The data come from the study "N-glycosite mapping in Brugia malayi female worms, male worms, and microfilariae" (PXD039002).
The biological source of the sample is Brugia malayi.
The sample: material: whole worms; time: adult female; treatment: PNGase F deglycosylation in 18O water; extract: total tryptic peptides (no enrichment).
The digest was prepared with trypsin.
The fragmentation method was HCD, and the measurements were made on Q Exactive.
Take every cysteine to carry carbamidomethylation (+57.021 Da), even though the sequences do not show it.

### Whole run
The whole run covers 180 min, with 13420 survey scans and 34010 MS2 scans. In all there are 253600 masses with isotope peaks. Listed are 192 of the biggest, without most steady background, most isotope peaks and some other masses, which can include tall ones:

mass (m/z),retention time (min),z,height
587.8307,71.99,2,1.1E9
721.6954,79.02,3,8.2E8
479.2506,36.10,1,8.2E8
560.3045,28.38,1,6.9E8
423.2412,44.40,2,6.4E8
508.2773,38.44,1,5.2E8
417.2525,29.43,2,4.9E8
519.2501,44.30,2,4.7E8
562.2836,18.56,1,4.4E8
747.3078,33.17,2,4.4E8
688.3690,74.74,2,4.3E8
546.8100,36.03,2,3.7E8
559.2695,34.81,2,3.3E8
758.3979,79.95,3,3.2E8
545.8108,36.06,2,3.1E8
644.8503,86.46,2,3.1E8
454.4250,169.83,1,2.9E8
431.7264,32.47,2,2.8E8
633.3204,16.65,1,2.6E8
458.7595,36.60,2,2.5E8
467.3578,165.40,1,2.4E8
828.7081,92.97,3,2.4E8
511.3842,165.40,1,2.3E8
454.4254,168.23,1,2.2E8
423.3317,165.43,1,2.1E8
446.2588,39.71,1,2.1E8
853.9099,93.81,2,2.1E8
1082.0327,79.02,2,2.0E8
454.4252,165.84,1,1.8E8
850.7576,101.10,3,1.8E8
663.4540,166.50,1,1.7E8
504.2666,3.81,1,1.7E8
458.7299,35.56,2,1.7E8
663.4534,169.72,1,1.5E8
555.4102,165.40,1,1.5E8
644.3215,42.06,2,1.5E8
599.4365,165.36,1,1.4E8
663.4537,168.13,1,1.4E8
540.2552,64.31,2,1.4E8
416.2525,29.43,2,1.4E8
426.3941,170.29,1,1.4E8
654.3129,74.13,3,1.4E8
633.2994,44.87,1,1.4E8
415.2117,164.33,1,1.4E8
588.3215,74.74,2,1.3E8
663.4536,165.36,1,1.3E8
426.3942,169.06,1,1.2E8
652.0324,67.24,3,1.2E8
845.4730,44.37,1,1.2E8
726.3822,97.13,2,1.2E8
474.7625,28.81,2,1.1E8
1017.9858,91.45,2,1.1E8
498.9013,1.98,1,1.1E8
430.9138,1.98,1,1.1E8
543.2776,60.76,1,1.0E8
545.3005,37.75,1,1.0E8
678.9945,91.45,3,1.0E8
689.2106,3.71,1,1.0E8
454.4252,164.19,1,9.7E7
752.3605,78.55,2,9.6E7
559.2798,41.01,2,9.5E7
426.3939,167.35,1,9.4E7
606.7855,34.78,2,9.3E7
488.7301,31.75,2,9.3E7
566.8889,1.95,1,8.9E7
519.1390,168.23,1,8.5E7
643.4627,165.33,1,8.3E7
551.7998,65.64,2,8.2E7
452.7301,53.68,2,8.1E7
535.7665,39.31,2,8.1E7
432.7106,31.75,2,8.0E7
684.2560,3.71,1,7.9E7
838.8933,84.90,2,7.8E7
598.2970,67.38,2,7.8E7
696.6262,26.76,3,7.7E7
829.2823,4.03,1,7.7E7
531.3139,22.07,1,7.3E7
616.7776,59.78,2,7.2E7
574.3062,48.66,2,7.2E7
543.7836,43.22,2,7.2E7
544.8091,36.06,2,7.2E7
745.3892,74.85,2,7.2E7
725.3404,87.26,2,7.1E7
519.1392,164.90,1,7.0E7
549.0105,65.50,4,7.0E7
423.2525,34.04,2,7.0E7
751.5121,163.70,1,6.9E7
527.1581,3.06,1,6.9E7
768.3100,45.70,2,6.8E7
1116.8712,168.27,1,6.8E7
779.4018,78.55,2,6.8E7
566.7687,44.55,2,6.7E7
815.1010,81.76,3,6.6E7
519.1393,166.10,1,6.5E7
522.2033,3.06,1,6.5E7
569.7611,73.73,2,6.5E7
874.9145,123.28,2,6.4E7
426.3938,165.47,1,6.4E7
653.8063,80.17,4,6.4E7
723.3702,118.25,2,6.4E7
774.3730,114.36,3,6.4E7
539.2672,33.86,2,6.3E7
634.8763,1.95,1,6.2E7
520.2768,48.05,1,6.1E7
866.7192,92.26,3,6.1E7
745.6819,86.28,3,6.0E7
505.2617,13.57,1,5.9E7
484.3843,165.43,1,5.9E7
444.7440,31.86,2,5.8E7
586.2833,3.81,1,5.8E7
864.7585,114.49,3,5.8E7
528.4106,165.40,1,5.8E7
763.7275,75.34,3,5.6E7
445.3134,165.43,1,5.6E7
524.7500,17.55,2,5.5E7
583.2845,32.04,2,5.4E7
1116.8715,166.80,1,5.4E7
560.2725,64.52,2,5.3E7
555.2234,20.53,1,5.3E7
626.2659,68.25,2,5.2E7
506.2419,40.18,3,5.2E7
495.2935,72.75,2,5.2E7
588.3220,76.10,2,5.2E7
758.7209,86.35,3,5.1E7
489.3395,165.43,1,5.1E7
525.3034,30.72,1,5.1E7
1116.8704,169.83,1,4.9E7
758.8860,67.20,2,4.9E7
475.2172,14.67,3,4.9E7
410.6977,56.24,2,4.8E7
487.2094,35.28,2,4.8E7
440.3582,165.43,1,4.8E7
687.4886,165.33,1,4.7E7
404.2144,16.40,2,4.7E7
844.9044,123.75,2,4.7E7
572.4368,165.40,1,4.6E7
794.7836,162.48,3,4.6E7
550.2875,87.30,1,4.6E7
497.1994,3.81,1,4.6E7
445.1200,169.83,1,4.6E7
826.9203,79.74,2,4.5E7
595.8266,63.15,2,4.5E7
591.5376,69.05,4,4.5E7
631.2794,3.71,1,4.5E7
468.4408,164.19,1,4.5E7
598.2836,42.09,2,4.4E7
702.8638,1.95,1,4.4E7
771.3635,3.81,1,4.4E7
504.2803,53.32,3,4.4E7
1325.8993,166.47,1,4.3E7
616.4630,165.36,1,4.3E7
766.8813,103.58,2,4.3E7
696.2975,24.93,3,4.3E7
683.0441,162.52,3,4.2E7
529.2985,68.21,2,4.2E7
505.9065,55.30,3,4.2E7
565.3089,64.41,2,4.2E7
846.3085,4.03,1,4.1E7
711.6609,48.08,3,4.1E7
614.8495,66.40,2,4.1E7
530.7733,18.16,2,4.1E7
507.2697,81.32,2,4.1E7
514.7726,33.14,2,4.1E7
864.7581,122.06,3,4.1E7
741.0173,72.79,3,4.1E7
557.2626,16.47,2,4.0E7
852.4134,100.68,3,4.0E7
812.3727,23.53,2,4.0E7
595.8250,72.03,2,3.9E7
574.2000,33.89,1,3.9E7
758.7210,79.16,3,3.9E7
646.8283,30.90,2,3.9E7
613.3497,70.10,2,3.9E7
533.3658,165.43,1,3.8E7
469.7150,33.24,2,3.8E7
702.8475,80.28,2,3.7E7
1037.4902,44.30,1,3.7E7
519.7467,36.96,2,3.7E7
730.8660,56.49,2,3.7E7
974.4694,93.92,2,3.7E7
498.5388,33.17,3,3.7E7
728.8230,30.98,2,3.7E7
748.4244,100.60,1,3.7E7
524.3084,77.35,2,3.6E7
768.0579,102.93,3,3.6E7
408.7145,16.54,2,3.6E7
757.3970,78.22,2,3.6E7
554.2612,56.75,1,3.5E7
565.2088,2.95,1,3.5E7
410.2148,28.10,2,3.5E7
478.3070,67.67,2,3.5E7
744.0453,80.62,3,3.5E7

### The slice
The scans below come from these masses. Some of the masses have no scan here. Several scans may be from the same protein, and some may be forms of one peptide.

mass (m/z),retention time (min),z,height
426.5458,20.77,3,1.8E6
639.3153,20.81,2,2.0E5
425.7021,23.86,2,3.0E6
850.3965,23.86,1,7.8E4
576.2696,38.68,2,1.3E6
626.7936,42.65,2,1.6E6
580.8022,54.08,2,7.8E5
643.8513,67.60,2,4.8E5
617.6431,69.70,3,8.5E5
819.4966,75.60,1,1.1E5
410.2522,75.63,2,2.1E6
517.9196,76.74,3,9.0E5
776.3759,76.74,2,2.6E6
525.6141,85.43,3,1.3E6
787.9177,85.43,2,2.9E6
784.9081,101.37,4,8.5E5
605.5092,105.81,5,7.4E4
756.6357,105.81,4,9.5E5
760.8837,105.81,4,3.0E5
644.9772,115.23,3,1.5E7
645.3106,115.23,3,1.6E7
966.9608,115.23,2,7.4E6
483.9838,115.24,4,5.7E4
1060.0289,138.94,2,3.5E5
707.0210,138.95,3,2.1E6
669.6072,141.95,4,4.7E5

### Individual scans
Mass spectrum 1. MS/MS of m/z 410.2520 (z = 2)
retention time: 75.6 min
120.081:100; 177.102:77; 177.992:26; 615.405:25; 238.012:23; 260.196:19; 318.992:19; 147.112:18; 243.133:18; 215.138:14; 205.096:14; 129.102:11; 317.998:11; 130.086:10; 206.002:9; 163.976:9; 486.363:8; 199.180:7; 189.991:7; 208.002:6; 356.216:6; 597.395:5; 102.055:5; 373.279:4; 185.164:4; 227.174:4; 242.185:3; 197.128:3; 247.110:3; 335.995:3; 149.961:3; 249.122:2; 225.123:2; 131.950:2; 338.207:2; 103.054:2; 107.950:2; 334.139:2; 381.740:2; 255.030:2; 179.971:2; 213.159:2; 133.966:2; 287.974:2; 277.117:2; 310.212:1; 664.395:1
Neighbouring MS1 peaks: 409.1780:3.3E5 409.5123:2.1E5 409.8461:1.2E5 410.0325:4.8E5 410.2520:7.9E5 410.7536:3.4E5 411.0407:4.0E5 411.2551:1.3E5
Peptide candidates:
1) GFELILK: firm
Peak annotations: immonium F 120.081; a2 177.102; y5 615.405; y2 260.196; y1 147.112; EL internal 243.133; EL-28 internal 215.138; b2 205.096; y1-18 129.102; y1-17 130.086; y4 486.363; LI-28 internal 199.180; ELI internal 356.216; y5-18 597.395; immonium E 102.055; y3 373.279; LI internal 227.174; y2-18 242.185; FE-28 internal 249.122; EL-18 internal 225.123; ELI-18 internal 338.207; b3 334.139; y6^2 381.740; FE internal 277.117

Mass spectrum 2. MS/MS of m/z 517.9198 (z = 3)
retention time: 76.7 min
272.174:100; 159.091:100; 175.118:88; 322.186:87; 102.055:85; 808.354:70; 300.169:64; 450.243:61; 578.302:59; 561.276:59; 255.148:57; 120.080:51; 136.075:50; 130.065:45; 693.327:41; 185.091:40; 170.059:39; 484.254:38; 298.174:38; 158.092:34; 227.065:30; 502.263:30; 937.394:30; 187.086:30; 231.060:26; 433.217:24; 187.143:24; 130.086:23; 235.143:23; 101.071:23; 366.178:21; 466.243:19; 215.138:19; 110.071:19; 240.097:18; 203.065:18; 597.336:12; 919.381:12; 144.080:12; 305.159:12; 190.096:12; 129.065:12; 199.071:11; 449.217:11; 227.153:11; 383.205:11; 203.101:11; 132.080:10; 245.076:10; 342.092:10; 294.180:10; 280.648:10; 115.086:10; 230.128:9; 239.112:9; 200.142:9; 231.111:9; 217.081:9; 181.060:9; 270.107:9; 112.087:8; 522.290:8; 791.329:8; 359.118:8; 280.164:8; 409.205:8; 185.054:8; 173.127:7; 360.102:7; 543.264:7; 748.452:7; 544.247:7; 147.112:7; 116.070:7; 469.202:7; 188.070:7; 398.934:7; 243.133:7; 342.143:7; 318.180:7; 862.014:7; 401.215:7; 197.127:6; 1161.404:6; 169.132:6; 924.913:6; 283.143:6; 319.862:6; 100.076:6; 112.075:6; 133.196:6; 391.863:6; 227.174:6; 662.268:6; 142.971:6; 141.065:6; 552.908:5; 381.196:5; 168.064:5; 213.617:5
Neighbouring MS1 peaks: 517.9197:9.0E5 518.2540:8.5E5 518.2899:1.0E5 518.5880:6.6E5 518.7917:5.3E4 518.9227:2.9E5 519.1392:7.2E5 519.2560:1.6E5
Peptide candidates:
1) WLTTIEDDQQFR: firm
Peak annotations: a2 272.174; immonium W 159.091; y1 175.118; y2 322.186; immonium E 102.055; y6 808.354; b2 300.169; y3 450.243; y4 578.302; y4-17 561.276; immonium F 120.080; y5 693.327; TT-18 internal 185.091; b4-18 484.254; y1-17 158.092; ED-18 internal 227.065; b4 502.263; y7 937.394; DD internal 231.060; y3-17 433.217; LT-28 internal 187.143; immonium Q 101.071; LT internal 215.138; DD-28 internal 203.065; b5-18 597.336; y7-18 919.381; y2-17 305.159; b3-18 383.205; TT internal 203.101; ED internal 245.076; EDD-18 internal 342.092; ED-28 internal 217.081; immonium R-17 112.087; y6-17 791.329; DDQ internal 359.118; EDD internal 360.102; y7^2 469.202; IE internal 243.133; b3 401.215; LT-18 internal 197.127

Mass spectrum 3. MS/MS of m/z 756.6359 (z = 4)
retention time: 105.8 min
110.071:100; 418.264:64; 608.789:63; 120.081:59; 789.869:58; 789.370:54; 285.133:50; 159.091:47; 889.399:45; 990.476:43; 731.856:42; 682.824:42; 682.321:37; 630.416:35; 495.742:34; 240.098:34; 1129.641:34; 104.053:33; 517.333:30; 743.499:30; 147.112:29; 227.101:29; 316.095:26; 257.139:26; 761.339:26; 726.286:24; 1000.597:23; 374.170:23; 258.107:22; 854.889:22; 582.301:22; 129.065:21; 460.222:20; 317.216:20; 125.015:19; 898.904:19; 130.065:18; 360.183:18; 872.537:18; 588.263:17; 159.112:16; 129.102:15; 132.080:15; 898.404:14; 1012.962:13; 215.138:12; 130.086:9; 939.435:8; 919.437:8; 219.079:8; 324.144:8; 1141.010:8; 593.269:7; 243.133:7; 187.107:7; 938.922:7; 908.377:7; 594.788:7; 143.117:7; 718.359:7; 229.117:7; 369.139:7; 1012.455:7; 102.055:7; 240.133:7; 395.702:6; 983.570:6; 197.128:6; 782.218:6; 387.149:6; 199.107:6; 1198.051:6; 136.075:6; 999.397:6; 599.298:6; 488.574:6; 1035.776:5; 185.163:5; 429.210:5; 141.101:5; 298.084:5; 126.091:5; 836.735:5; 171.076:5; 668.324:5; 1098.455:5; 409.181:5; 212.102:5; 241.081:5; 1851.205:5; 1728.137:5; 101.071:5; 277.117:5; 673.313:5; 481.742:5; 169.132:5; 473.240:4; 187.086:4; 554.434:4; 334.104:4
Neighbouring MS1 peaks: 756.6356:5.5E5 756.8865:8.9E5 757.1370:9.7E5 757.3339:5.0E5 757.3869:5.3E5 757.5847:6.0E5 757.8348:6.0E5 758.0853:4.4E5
Peptide candidates:
1) HFSPIHAEAPEFVDMSVEQEILVTGIK: firm
Peak annotations: immonium H 110.071; y4 418.264; b11^2 608.789; immonium F 120.081; b14^2 isotope 789.869; b14^2 789.370; b2 285.133; b16-18^2 889.399; b9 990.476; b13^2 731.856; b12^2 isotope 682.824; b12^2 682.321; y6 630.416; b9^2 495.742; EQ-18 internal 240.098; y10 1129.641; immonium M 104.053; y5 517.333; y7 743.499; y1 147.112; PE internal 227.101; DMS-18 internal 316.095; a2 257.139; y9 1000.597; PEF internal 374.170; EQ internal 258.107; b15^2 854.889; b5 582.301; b8^2 460.222; y3 317.216; b16^2 isotope 898.904; b6^2 360.183; y8 872.537; PEFVD internal 588.263; y3^2 159.112; y1-18 129.102; b16^2 898.404; b18^2 isotope 1012.962; EI-28 internal 215.138; y1-17 130.086; b8 919.437; MS internal 219.079; b20^2 1141.010; EI internal 243.133; SV internal 187.107; VE internal 229.117; EQE-18 internal 369.139; b18^2 1012.455; immonium E 102.055; b7^2 395.702; y9-17 983.570; EQE internal 387.149; PE-28 internal 199.107; HAEA internal 409.181; immonium Q 101.071; EF internal 277.117; b12-18^2 673.313; PEFV internal 473.240; DMS internal 334.104

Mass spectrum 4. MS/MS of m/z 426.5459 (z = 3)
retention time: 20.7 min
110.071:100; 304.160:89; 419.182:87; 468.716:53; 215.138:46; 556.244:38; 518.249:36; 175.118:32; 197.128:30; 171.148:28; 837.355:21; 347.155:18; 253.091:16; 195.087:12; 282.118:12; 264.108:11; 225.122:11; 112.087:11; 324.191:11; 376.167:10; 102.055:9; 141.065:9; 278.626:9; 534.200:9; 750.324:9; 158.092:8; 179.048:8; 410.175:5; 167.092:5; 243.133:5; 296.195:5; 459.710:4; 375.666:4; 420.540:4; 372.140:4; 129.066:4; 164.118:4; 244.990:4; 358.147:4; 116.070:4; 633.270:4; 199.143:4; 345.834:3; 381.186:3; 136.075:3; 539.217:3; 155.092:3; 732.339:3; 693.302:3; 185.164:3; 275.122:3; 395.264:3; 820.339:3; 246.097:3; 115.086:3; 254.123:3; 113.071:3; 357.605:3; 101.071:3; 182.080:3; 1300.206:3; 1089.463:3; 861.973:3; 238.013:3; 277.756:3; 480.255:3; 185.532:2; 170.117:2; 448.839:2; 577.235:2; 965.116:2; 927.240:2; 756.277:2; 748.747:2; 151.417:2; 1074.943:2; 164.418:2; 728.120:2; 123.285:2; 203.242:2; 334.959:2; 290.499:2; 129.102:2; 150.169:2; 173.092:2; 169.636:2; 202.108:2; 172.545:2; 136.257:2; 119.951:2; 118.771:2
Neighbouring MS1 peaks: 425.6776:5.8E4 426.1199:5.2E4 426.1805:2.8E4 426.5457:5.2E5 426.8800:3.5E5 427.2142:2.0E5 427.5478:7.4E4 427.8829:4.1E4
Peptide candidates:
1) ELVVSGHHDER: firm
Peak annotations: immonium H 110.071; y2 304.160; y3 419.182; y8^2 468.716; a2 215.138; y4 556.244; y9^2 518.249; y1 175.118; VV-28 internal 171.148; y7 837.355; y5^2 347.155; HD internal 253.091; GH internal 195.087; SGH internal 282.118; SGH-18 internal 264.108; b2-18 225.122; immonium R-17 112.087; b3-18 324.191; a1 102.055; y4^2 278.626; y6 750.324; y1-17 158.092; y7-18^2 410.175; GH-28 internal 167.092; b2 243.133; y8-18^2 459.710; y6^2 375.666; parent-18^3 420.540; VV internal 199.143; y9^3 345.834; VSGH internal 381.186; y4-17 539.217; y5 693.302; HH internal 275.122

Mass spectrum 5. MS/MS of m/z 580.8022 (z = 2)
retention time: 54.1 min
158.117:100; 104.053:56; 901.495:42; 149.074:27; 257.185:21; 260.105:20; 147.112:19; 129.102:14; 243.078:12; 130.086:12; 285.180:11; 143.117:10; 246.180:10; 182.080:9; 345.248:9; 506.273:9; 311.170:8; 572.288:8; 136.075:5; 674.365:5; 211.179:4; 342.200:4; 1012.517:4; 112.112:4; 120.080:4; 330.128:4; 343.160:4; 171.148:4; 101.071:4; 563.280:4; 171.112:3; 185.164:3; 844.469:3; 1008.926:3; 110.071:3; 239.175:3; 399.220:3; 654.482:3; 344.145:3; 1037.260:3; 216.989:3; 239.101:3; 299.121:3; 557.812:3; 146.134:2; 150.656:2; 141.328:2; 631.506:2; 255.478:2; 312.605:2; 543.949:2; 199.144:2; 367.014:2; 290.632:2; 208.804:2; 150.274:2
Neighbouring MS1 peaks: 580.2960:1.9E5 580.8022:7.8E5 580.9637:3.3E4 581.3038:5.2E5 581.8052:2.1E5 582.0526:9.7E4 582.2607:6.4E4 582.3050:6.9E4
Peptide candidates:
1) MQGGIDDVVVK: firm
Peak annotations: immonium M 104.053; y9 901.495; b2 260.105; y1 147.112; y1-18 129.102; b2-17 243.078; y1-17 130.086; GI-28 internal 143.117; y2 246.180; y3 345.248; y10-18^2 506.273; parent-17^2 572.288; y6 674.365; y10-17 1012.517; DDV internal 330.128; GGID internal 343.160; VV-28 internal 171.148; immonium Q 101.071; GI internal 171.112; y8 844.469; IDD internal 344.145; VV internal 199.144

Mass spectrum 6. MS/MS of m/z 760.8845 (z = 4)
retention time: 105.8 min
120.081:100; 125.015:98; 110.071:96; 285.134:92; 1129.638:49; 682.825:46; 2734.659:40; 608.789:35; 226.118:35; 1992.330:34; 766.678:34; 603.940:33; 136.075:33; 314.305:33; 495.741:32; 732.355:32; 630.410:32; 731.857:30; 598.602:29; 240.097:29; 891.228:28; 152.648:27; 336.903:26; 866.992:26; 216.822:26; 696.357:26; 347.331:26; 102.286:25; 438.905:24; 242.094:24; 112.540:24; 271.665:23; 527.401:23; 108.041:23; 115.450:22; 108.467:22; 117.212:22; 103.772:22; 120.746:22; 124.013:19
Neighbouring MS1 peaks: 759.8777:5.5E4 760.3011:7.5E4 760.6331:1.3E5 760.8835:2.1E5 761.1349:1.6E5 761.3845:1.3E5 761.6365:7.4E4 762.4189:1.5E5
Peptide candidates:
1) HFSPIHAEAPEFVDM[+15.9949]SVEQEILVTGIK selected as M+1: tentative
Peak annotations: immonium F 120.081; immonium H 110.071; b2 285.134; y10 1129.638; b11^2 608.789; b9^2 495.741; b13^2 isotope 732.355; y6 630.410; b13^2 731.857

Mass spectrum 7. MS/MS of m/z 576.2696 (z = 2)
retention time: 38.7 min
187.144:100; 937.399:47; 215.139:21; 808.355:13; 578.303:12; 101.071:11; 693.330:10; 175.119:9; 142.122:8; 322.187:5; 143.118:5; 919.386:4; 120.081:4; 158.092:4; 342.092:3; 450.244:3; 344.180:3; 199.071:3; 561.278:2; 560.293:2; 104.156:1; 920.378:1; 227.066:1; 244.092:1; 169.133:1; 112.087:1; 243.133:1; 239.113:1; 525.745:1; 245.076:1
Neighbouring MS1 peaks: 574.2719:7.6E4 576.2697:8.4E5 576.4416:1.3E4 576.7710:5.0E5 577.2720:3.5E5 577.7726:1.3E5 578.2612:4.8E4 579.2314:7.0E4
Against scan 2, the neutral mass is about 400.21 Da lighter. Shared peaks include scan 2's y1, y2, y3, y4, y5, y6 and y7.
Peptide candidates:
1) TIEDDQQFR: firm
Peak annotations: a2 187.144; y7 937.399; b2 215.139; y6 808.355; y4 578.303; immonium Q 101.071; y5 693.330; y1 175.119; y2 322.187; y7-18 919.386; immonium F 120.081; y1-17 158.092; y3 450.244; b3 344.180; y4-17 561.278; y4-18 560.293; y7-17 920.378; ED-18 internal 227.066; DQ internal 244.092; immonium R-17 112.087; IE internal 243.133; y8^2 525.745; ED internal 245.076

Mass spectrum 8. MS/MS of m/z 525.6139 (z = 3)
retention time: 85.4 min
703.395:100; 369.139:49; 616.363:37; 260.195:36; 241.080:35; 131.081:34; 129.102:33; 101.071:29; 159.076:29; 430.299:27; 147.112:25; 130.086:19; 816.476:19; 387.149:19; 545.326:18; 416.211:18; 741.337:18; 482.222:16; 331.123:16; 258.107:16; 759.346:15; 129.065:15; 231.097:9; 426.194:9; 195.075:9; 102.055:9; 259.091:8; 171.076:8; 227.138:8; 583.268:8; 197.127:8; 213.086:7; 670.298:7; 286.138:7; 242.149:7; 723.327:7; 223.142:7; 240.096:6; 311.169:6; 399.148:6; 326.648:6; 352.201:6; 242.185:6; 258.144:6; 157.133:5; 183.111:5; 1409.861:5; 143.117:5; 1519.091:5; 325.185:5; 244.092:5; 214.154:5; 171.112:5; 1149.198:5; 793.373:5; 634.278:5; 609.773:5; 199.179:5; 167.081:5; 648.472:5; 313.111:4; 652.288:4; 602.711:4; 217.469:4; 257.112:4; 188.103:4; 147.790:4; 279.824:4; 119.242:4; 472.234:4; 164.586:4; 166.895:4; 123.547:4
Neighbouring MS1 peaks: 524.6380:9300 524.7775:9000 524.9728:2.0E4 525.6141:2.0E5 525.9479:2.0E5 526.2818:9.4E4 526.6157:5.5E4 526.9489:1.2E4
Peptide candidates:
1) EEQLTSALSADGILK: firm
Peak annotations: y7 703.395; b3-18 369.139; y6 616.363; y2 260.195; b2-18 241.080; SA-28 internal 131.081; y1-18 129.102; immonium Q 101.071; SA internal 159.076; y4 430.299; y1 147.112; y1-17 130.086; y8 816.476; b3 387.149; y5 545.326; b7-18 741.337; b4-18 482.222; SADG internal 331.123; EQ internal 258.107; b7 759.346; a2 231.097; a1 102.055; b2 259.091; b5-18 583.268; b6-18 670.298; DGI internal 286.138; QL internal 242.149; EQ-18 internal 240.096; y7^2 352.201; y2-18 242.185; GI-28 internal 143.117; ADG internal 244.092; QL-28 internal 214.154; GI internal 171.112; EQLT internal 472.234

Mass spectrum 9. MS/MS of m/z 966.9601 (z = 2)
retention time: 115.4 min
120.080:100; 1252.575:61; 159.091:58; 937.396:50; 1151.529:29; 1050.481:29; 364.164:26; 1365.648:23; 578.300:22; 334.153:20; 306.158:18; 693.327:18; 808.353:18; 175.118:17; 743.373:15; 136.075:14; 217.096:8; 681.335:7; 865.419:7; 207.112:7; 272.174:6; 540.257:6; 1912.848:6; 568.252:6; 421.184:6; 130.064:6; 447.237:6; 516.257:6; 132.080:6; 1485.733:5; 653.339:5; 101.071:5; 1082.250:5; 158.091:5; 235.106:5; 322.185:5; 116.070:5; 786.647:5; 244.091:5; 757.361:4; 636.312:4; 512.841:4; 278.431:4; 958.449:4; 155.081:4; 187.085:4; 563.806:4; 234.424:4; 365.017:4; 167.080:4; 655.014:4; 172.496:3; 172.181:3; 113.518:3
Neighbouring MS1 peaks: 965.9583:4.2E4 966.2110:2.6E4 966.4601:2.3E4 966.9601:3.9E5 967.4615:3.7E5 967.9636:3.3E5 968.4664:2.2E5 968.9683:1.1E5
Compared with scan 2, this peptide measures about 381.17 Da heavier. The peaks in common include that scan's y1, y2, y4, y5, y6 and y7. Shifted by that mass: that scan's b2 to 681.335 (b5 here).
Peptide candidates:
1) FSFWLTTIEDDQQFR: firm
Peak annotations: immonium F 120.080; y10 1252.575; immonium W 159.091; y7 937.396; y9 1151.529; y8 1050.481; b3-18 364.164; y11 1365.648; y4 578.300; FW internal 334.153; FW-28 internal 306.158; y5 693.327; y6 808.353; y1 175.118; b2-18 217.096; b5 681.335; b7-18 865.419; a2 207.112; a4 540.257; b4 568.252; SFW internal 421.184; FWL internal 447.237; a5 653.339; immonium Q 101.071; y1-17 158.091; b2 235.106; y2 322.185; DQ internal 244.091; parent-17^2 958.449

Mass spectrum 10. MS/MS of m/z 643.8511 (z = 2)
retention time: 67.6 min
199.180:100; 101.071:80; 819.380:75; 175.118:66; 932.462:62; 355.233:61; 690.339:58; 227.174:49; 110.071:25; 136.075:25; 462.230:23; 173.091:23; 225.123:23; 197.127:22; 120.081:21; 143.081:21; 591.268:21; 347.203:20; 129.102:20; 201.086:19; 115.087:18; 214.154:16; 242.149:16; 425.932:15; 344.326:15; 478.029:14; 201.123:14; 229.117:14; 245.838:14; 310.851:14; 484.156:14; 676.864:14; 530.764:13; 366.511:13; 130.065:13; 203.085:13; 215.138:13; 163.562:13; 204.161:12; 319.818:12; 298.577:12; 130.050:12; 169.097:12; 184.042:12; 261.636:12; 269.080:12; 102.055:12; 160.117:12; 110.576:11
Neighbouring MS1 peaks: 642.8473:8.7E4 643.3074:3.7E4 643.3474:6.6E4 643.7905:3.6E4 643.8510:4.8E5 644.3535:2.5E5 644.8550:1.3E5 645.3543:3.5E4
Peptide candidates:
1) LLQLEVEDATR: firm
Peak annotations: a2 199.180; immonium Q 101.071; y7 819.380; y1 175.118; y8 932.462; b3 355.233; y6 690.339; b2 227.174; y4 462.230; AT internal 173.091; y5 591.268; y3 347.203; LQ-28 internal 214.154; LQ internal 242.149; EV-28 internal 201.123; EV internal 229.117; y9^2 530.764; immonium E 102.055

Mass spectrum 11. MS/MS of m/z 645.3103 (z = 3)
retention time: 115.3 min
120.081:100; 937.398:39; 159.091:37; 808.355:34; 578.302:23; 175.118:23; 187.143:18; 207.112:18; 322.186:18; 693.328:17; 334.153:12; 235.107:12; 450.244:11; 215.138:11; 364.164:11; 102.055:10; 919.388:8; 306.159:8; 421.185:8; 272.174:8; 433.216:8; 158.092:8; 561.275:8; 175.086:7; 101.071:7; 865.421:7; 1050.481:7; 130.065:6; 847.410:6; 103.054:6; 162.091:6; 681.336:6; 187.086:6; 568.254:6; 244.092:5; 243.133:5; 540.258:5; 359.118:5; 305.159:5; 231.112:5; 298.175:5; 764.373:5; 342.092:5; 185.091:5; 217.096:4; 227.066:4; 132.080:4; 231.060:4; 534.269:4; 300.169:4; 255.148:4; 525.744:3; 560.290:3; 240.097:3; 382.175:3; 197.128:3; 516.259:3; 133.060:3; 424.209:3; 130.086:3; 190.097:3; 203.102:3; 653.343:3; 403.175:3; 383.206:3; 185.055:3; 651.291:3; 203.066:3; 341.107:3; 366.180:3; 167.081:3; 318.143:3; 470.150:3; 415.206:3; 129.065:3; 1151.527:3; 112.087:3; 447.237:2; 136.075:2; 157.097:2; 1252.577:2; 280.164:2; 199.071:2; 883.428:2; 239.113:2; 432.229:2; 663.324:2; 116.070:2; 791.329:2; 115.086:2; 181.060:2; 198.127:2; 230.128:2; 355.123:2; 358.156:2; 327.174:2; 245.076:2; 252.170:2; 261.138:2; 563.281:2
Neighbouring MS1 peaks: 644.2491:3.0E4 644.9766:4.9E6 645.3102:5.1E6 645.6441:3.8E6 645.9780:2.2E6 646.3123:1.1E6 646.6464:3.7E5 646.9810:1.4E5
Peptide candidates:
1) FSFWLTTIEDDQQFR selected as M+1: firm
Peak annotations: immonium F 120.081; y7 937.398; immonium W 159.091; y6 808.355; y4 578.302; y1 175.118; LT-28 internal 187.143; a2 207.112; y2 322.186; y5 693.328; FW internal 334.153; b2 235.107; y3 450.244; LT internal 215.138; b3-18 364.164; immonium E 102.055; y7-18 919.388; FW-28 internal 306.159; SFW internal 421.185; WL-28 internal 272.174; y3-17 433.216; y1-17 158.092; y4-17 561.275; immonium Q 101.071; b7-18 865.421; y8 1050.481; b5 681.336; b4 568.254; DQ internal 244.092; IE internal 243.133; a4 540.258; DDQ internal 359.118; y2-17 305.159; b6-18 764.373; TT-18 internal 185.091; b2-18 217.096; ED-18 internal 227.066; DD internal 231.060; SFWL internal 534.269; WL internal 300.169; y8^2 525.744; y4-18 560.290; b3 382.175; LT-18 internal 197.128; TT internal 203.102; a5 653.343; SFW-18 internal 403.175; DD-28 internal 203.066; y9 1151.527; immonium R-17 112.087; FWL internal 447.237; y10 1252.577; b7 883.428; b5-18 663.324; y6-17 791.329; IED internal 358.156; ED internal 245.076

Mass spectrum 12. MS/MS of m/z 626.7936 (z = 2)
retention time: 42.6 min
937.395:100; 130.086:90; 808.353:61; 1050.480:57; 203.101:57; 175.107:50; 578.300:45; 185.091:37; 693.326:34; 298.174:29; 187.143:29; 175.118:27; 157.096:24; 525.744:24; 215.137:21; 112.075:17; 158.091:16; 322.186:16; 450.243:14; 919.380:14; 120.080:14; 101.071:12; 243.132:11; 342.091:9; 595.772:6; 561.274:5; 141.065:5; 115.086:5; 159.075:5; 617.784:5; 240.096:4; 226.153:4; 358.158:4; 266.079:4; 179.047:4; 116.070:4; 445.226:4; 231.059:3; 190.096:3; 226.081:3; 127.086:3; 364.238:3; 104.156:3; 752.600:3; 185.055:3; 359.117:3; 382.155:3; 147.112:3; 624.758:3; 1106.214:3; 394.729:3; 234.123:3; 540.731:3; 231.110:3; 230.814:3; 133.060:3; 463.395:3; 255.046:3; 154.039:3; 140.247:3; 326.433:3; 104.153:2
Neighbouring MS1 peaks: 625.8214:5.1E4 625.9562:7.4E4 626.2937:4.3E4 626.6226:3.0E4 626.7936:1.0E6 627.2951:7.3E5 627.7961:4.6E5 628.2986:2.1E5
Against scan 7, this peptide measures about 101.05 Da heavier. Shared peaks include that scan's y1, y2, y3, y4, y5, y6, y7 and y8^2. Moved by the same mass: that scan's b3 to 445.226 (b4 here).
Peptide candidates:
1) TTIEDDQQFR: firm
Peak annotations: y7 937.395; y6 808.353; y8 1050.480; b2 203.101; a2 175.107; y4 578.300; b2-18 185.091; y5 693.326; b3-18 298.174; TI-28 internal 187.143; y1 175.118; y8^2 525.744; TI internal 215.137; y1-17 158.091; y2 322.186; y3 450.243; y7-18 919.380; immonium F 120.080; immonium Q 101.071; IE internal 243.132; y4-17 561.274; parent-18^2 617.784; IED internal 358.158; b4 445.226; DD internal 231.059; DDQ internal 359.117

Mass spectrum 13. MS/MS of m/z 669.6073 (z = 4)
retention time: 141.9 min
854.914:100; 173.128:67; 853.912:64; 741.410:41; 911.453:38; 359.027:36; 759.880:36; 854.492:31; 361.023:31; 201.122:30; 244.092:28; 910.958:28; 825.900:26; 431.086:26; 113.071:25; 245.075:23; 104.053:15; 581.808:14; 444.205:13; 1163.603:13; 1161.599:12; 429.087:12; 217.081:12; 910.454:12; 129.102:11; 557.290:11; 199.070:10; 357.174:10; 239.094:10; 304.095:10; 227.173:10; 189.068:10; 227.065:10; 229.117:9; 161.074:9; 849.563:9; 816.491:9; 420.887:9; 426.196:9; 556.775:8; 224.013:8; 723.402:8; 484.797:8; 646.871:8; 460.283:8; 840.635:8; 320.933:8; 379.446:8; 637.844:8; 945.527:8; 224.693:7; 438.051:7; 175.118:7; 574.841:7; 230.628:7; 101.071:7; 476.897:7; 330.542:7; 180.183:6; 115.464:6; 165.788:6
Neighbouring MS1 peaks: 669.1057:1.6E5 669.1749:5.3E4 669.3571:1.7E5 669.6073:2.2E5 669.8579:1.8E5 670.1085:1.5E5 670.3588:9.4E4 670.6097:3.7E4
Peptide candidates:
1) SLQDIIAILGMDELSEEDKLVVSR selected as M+2: firm
Peak annotations: a2 173.128; y15^2 853.912; b7 741.410; y16^2 2nd isotope 911.453; y13^2 759.880; b8 854.492; b2 201.122; y16^2 isotope 910.958; immonium M 104.053; b4 444.205; y10 1161.599; y16^2 910.454; b5 557.290; LQD internal 357.174; GMD internal 304.095; y7 816.491; b4-18 426.196; b7-18 723.402; y4 460.283; y11^2 637.844; y8 945.527; y1 175.118; immonium Q 101.071

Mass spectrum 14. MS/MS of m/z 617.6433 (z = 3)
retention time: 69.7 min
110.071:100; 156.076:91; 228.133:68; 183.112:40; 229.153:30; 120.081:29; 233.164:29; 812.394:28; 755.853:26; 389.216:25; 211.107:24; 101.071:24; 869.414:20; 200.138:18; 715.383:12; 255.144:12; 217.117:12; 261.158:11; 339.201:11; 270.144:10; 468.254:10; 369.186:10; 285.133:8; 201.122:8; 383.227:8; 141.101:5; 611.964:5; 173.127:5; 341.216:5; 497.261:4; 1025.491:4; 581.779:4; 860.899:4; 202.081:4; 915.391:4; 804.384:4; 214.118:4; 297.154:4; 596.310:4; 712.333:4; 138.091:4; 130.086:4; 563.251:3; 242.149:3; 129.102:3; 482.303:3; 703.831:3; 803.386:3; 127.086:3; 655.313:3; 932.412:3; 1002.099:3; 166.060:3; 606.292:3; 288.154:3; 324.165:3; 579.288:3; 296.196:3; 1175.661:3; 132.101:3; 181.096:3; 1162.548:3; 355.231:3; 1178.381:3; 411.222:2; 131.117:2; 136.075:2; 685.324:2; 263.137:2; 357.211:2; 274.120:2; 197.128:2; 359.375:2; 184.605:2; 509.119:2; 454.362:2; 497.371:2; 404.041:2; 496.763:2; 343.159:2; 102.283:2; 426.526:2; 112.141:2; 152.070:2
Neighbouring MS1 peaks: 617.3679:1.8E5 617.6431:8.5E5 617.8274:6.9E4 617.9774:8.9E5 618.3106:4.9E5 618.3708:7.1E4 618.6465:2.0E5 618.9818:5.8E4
Peptide candidates:
1) LNLSNFHSNDLQVNVH: firm
Peak annotations: immonium H 110.071; y1 156.076; b2 228.133; LS-18 internal 183.112; immonium F 120.081; y14^2 812.394; y13^2 755.853; b2-17 211.107; immonium Q 101.071; y15^2 869.414; a2 200.138; y2 255.144; y4 468.254; y3 369.186; FH internal 285.133; LS internal 201.122; parent-17^3 611.964; LS-28 internal 173.127; b3 341.216; y9 1025.491; y10^2 581.779; y15-17^2 860.899; SN internal 202.081; VN internal 214.118; y5 596.310; y12^2 712.333; b10-17^2 563.251; LQ internal 242.149; y14-18^2 803.386; y11^2 655.313; y5-17 579.288; y10 1162.548; b4-17 411.222; NDL internal 343.159

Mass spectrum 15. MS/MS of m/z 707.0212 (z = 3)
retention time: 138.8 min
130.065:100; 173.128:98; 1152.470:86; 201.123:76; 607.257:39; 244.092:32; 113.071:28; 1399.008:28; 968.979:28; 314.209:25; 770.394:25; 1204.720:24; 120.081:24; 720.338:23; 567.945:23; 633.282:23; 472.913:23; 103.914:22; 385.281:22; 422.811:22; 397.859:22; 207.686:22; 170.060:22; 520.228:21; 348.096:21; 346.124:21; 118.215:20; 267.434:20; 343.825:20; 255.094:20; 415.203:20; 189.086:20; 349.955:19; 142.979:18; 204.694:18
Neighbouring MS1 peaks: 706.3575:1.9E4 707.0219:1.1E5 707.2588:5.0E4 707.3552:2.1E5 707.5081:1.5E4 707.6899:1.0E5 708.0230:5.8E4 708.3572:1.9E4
Peptide candidates:
1) SLQDIIAILGMDELSEEDK: good
Peak annotations: a2 173.128; y10 1152.470; b2 201.123; y5 607.257; y6 720.338; y11^2 633.282; y4 520.228; SEE internal 346.124

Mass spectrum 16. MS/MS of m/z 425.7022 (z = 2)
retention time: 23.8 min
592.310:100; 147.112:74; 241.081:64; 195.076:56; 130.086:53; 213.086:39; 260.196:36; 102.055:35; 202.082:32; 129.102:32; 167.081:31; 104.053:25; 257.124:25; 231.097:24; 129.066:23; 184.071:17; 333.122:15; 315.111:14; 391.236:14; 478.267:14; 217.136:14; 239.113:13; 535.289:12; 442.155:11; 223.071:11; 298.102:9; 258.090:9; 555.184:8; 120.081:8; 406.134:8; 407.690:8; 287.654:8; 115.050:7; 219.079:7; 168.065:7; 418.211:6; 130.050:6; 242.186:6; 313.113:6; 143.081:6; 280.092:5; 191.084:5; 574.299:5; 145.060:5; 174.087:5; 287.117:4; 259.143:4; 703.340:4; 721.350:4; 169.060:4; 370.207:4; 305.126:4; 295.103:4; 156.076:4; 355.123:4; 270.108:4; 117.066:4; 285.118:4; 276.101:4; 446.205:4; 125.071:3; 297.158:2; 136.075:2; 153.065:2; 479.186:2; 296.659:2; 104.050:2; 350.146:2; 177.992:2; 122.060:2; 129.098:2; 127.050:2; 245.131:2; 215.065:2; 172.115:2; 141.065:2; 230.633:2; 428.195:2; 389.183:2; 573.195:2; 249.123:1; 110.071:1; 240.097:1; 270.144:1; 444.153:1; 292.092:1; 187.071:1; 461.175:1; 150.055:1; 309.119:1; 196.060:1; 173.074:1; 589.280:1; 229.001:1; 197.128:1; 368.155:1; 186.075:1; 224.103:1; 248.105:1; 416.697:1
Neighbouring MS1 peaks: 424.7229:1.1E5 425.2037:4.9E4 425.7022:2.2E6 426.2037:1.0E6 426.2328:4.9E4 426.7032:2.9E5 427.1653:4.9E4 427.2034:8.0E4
Peptide candidates:
1) EEGGSMIK: firm
Peak annotations: y6 592.310; y1 147.112; b2-18 241.081; y1-17 130.086; y2 260.196; a1 102.055; GGS internal 202.082; y1-18 129.102; immonium M 104.053; a2 231.097; GGS-18 internal 184.071; GGSM internal 333.122; y3 391.236; y4 478.267; MI-28 internal 217.136; y5 535.289; b5-18 442.155; b3-18 298.102; GSM-18 internal 258.090; y6-18^2 287.654; GG internal 115.050; SM internal 219.079; y2-18 242.186; SM-28 internal 191.084; y6-18 574.299; GS internal 145.060; y5-18^2 259.143; y7-18 703.340; y7 721.350; EG-18 internal 169.060; b4-18 355.123; GS-28 internal 117.066; GSM internal 276.101; y6^2 296.659; GS-18 internal 127.050; MI internal 245.131; y4-18^2 230.633; GSMI internal 389.183; b6-18 573.195; EG internal 187.071; parent-18^2 416.697

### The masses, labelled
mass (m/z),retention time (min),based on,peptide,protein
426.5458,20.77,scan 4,ELVVSGHHDER,Bm16888 (A0A0H5SQC3)
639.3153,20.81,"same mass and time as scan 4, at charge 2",ELVVSGHHDER,Bm16888 (A0A0H5SQC3)
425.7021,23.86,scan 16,EEGGSMIK,Bm16888 (A0A0H5SQC3)
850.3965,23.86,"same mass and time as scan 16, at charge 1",EEGGSMIK,Bm16888 (A0A0H5SQC3)
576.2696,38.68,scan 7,TIEDDQQFR,Bma-let-2
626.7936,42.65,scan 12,TTIEDDQQFR,Bma-let-2
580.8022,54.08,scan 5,MQGGIDDVVVK,bma-atp-2
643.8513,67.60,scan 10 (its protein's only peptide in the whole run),LLQLEVEDATR,Bma-sfa-1 (rests on one peptide)
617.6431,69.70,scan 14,LNLSNFHSNDLQVNVH,Bm16888 (A0A0H5SQC3)
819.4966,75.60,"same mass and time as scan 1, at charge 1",GFELILK,bma-atp-2
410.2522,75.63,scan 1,GFELILK,bma-atp-2
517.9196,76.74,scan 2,WLTTIEDDQQFR,Bma-let-2
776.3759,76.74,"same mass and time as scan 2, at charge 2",WLTTIEDDQQFR,Bma-let-2
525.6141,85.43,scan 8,EEQLTSALSADGILK,Bm16888 (A0A0H5SQC3)
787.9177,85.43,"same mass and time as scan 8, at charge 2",EEQLTSALSADGILK,Bm16888 (A0A0H5SQC3)
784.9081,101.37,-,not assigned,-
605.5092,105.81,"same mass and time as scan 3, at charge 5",HFSPIHAEAPEFVDMSVEQEILVTGIK,bma-atp-2
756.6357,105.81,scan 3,HFSPIHAEAPEFVDMSVEQEILVTGIK,bma-atp-2
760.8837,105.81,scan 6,HFSPIHAEAPEFVDM[+15.9949]SVEQEILVTGIK selected as M+1 (uncertain),"bma-atp-2, if the peptide is right"
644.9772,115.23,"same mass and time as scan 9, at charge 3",FSFWLTTIEDDQQFR,Bma-let-2
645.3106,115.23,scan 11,FSFWLTTIEDDQQFR selected as M+1,Bma-let-2
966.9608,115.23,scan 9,FSFWLTTIEDDQQFR,Bma-let-2
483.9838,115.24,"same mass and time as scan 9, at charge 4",FSFWLTTIEDDQQFR,Bma-let-2
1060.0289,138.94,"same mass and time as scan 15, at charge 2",SLQDIIAILGMDELSEEDK,bma-atp-2
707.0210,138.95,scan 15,SLQDIIAILGMDELSEEDK,bma-atp-2
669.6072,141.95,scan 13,SLQDIIAILGMDELSEEDKLVVSR selected as M+2,bma-atp-2

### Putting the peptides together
- Scans 1, 3, 5, 13 and 15: 5 peptides of ATP synthase subunit beta (bma-atp-2, A0A0H5SQ34). These scans cover residues 182-208, 453-476, 510-516 and 529-539 of its 548 residues. Scan 6 may belong here too.
- Scans 2, 7, 9, 11 and 12: 4 peptides of BMA-LET-2 (Bma-let-2, A0A4E9F237). These scans cover residues 1716-1730 of its 1765 residues.
- Scans 4, 8, 14 and 16: 4 peptides of Bm16888 (Bm16888, A0A0H5SQC3). These scans cover residues 72-87, 90-108 and 123-137 of its 180 residues.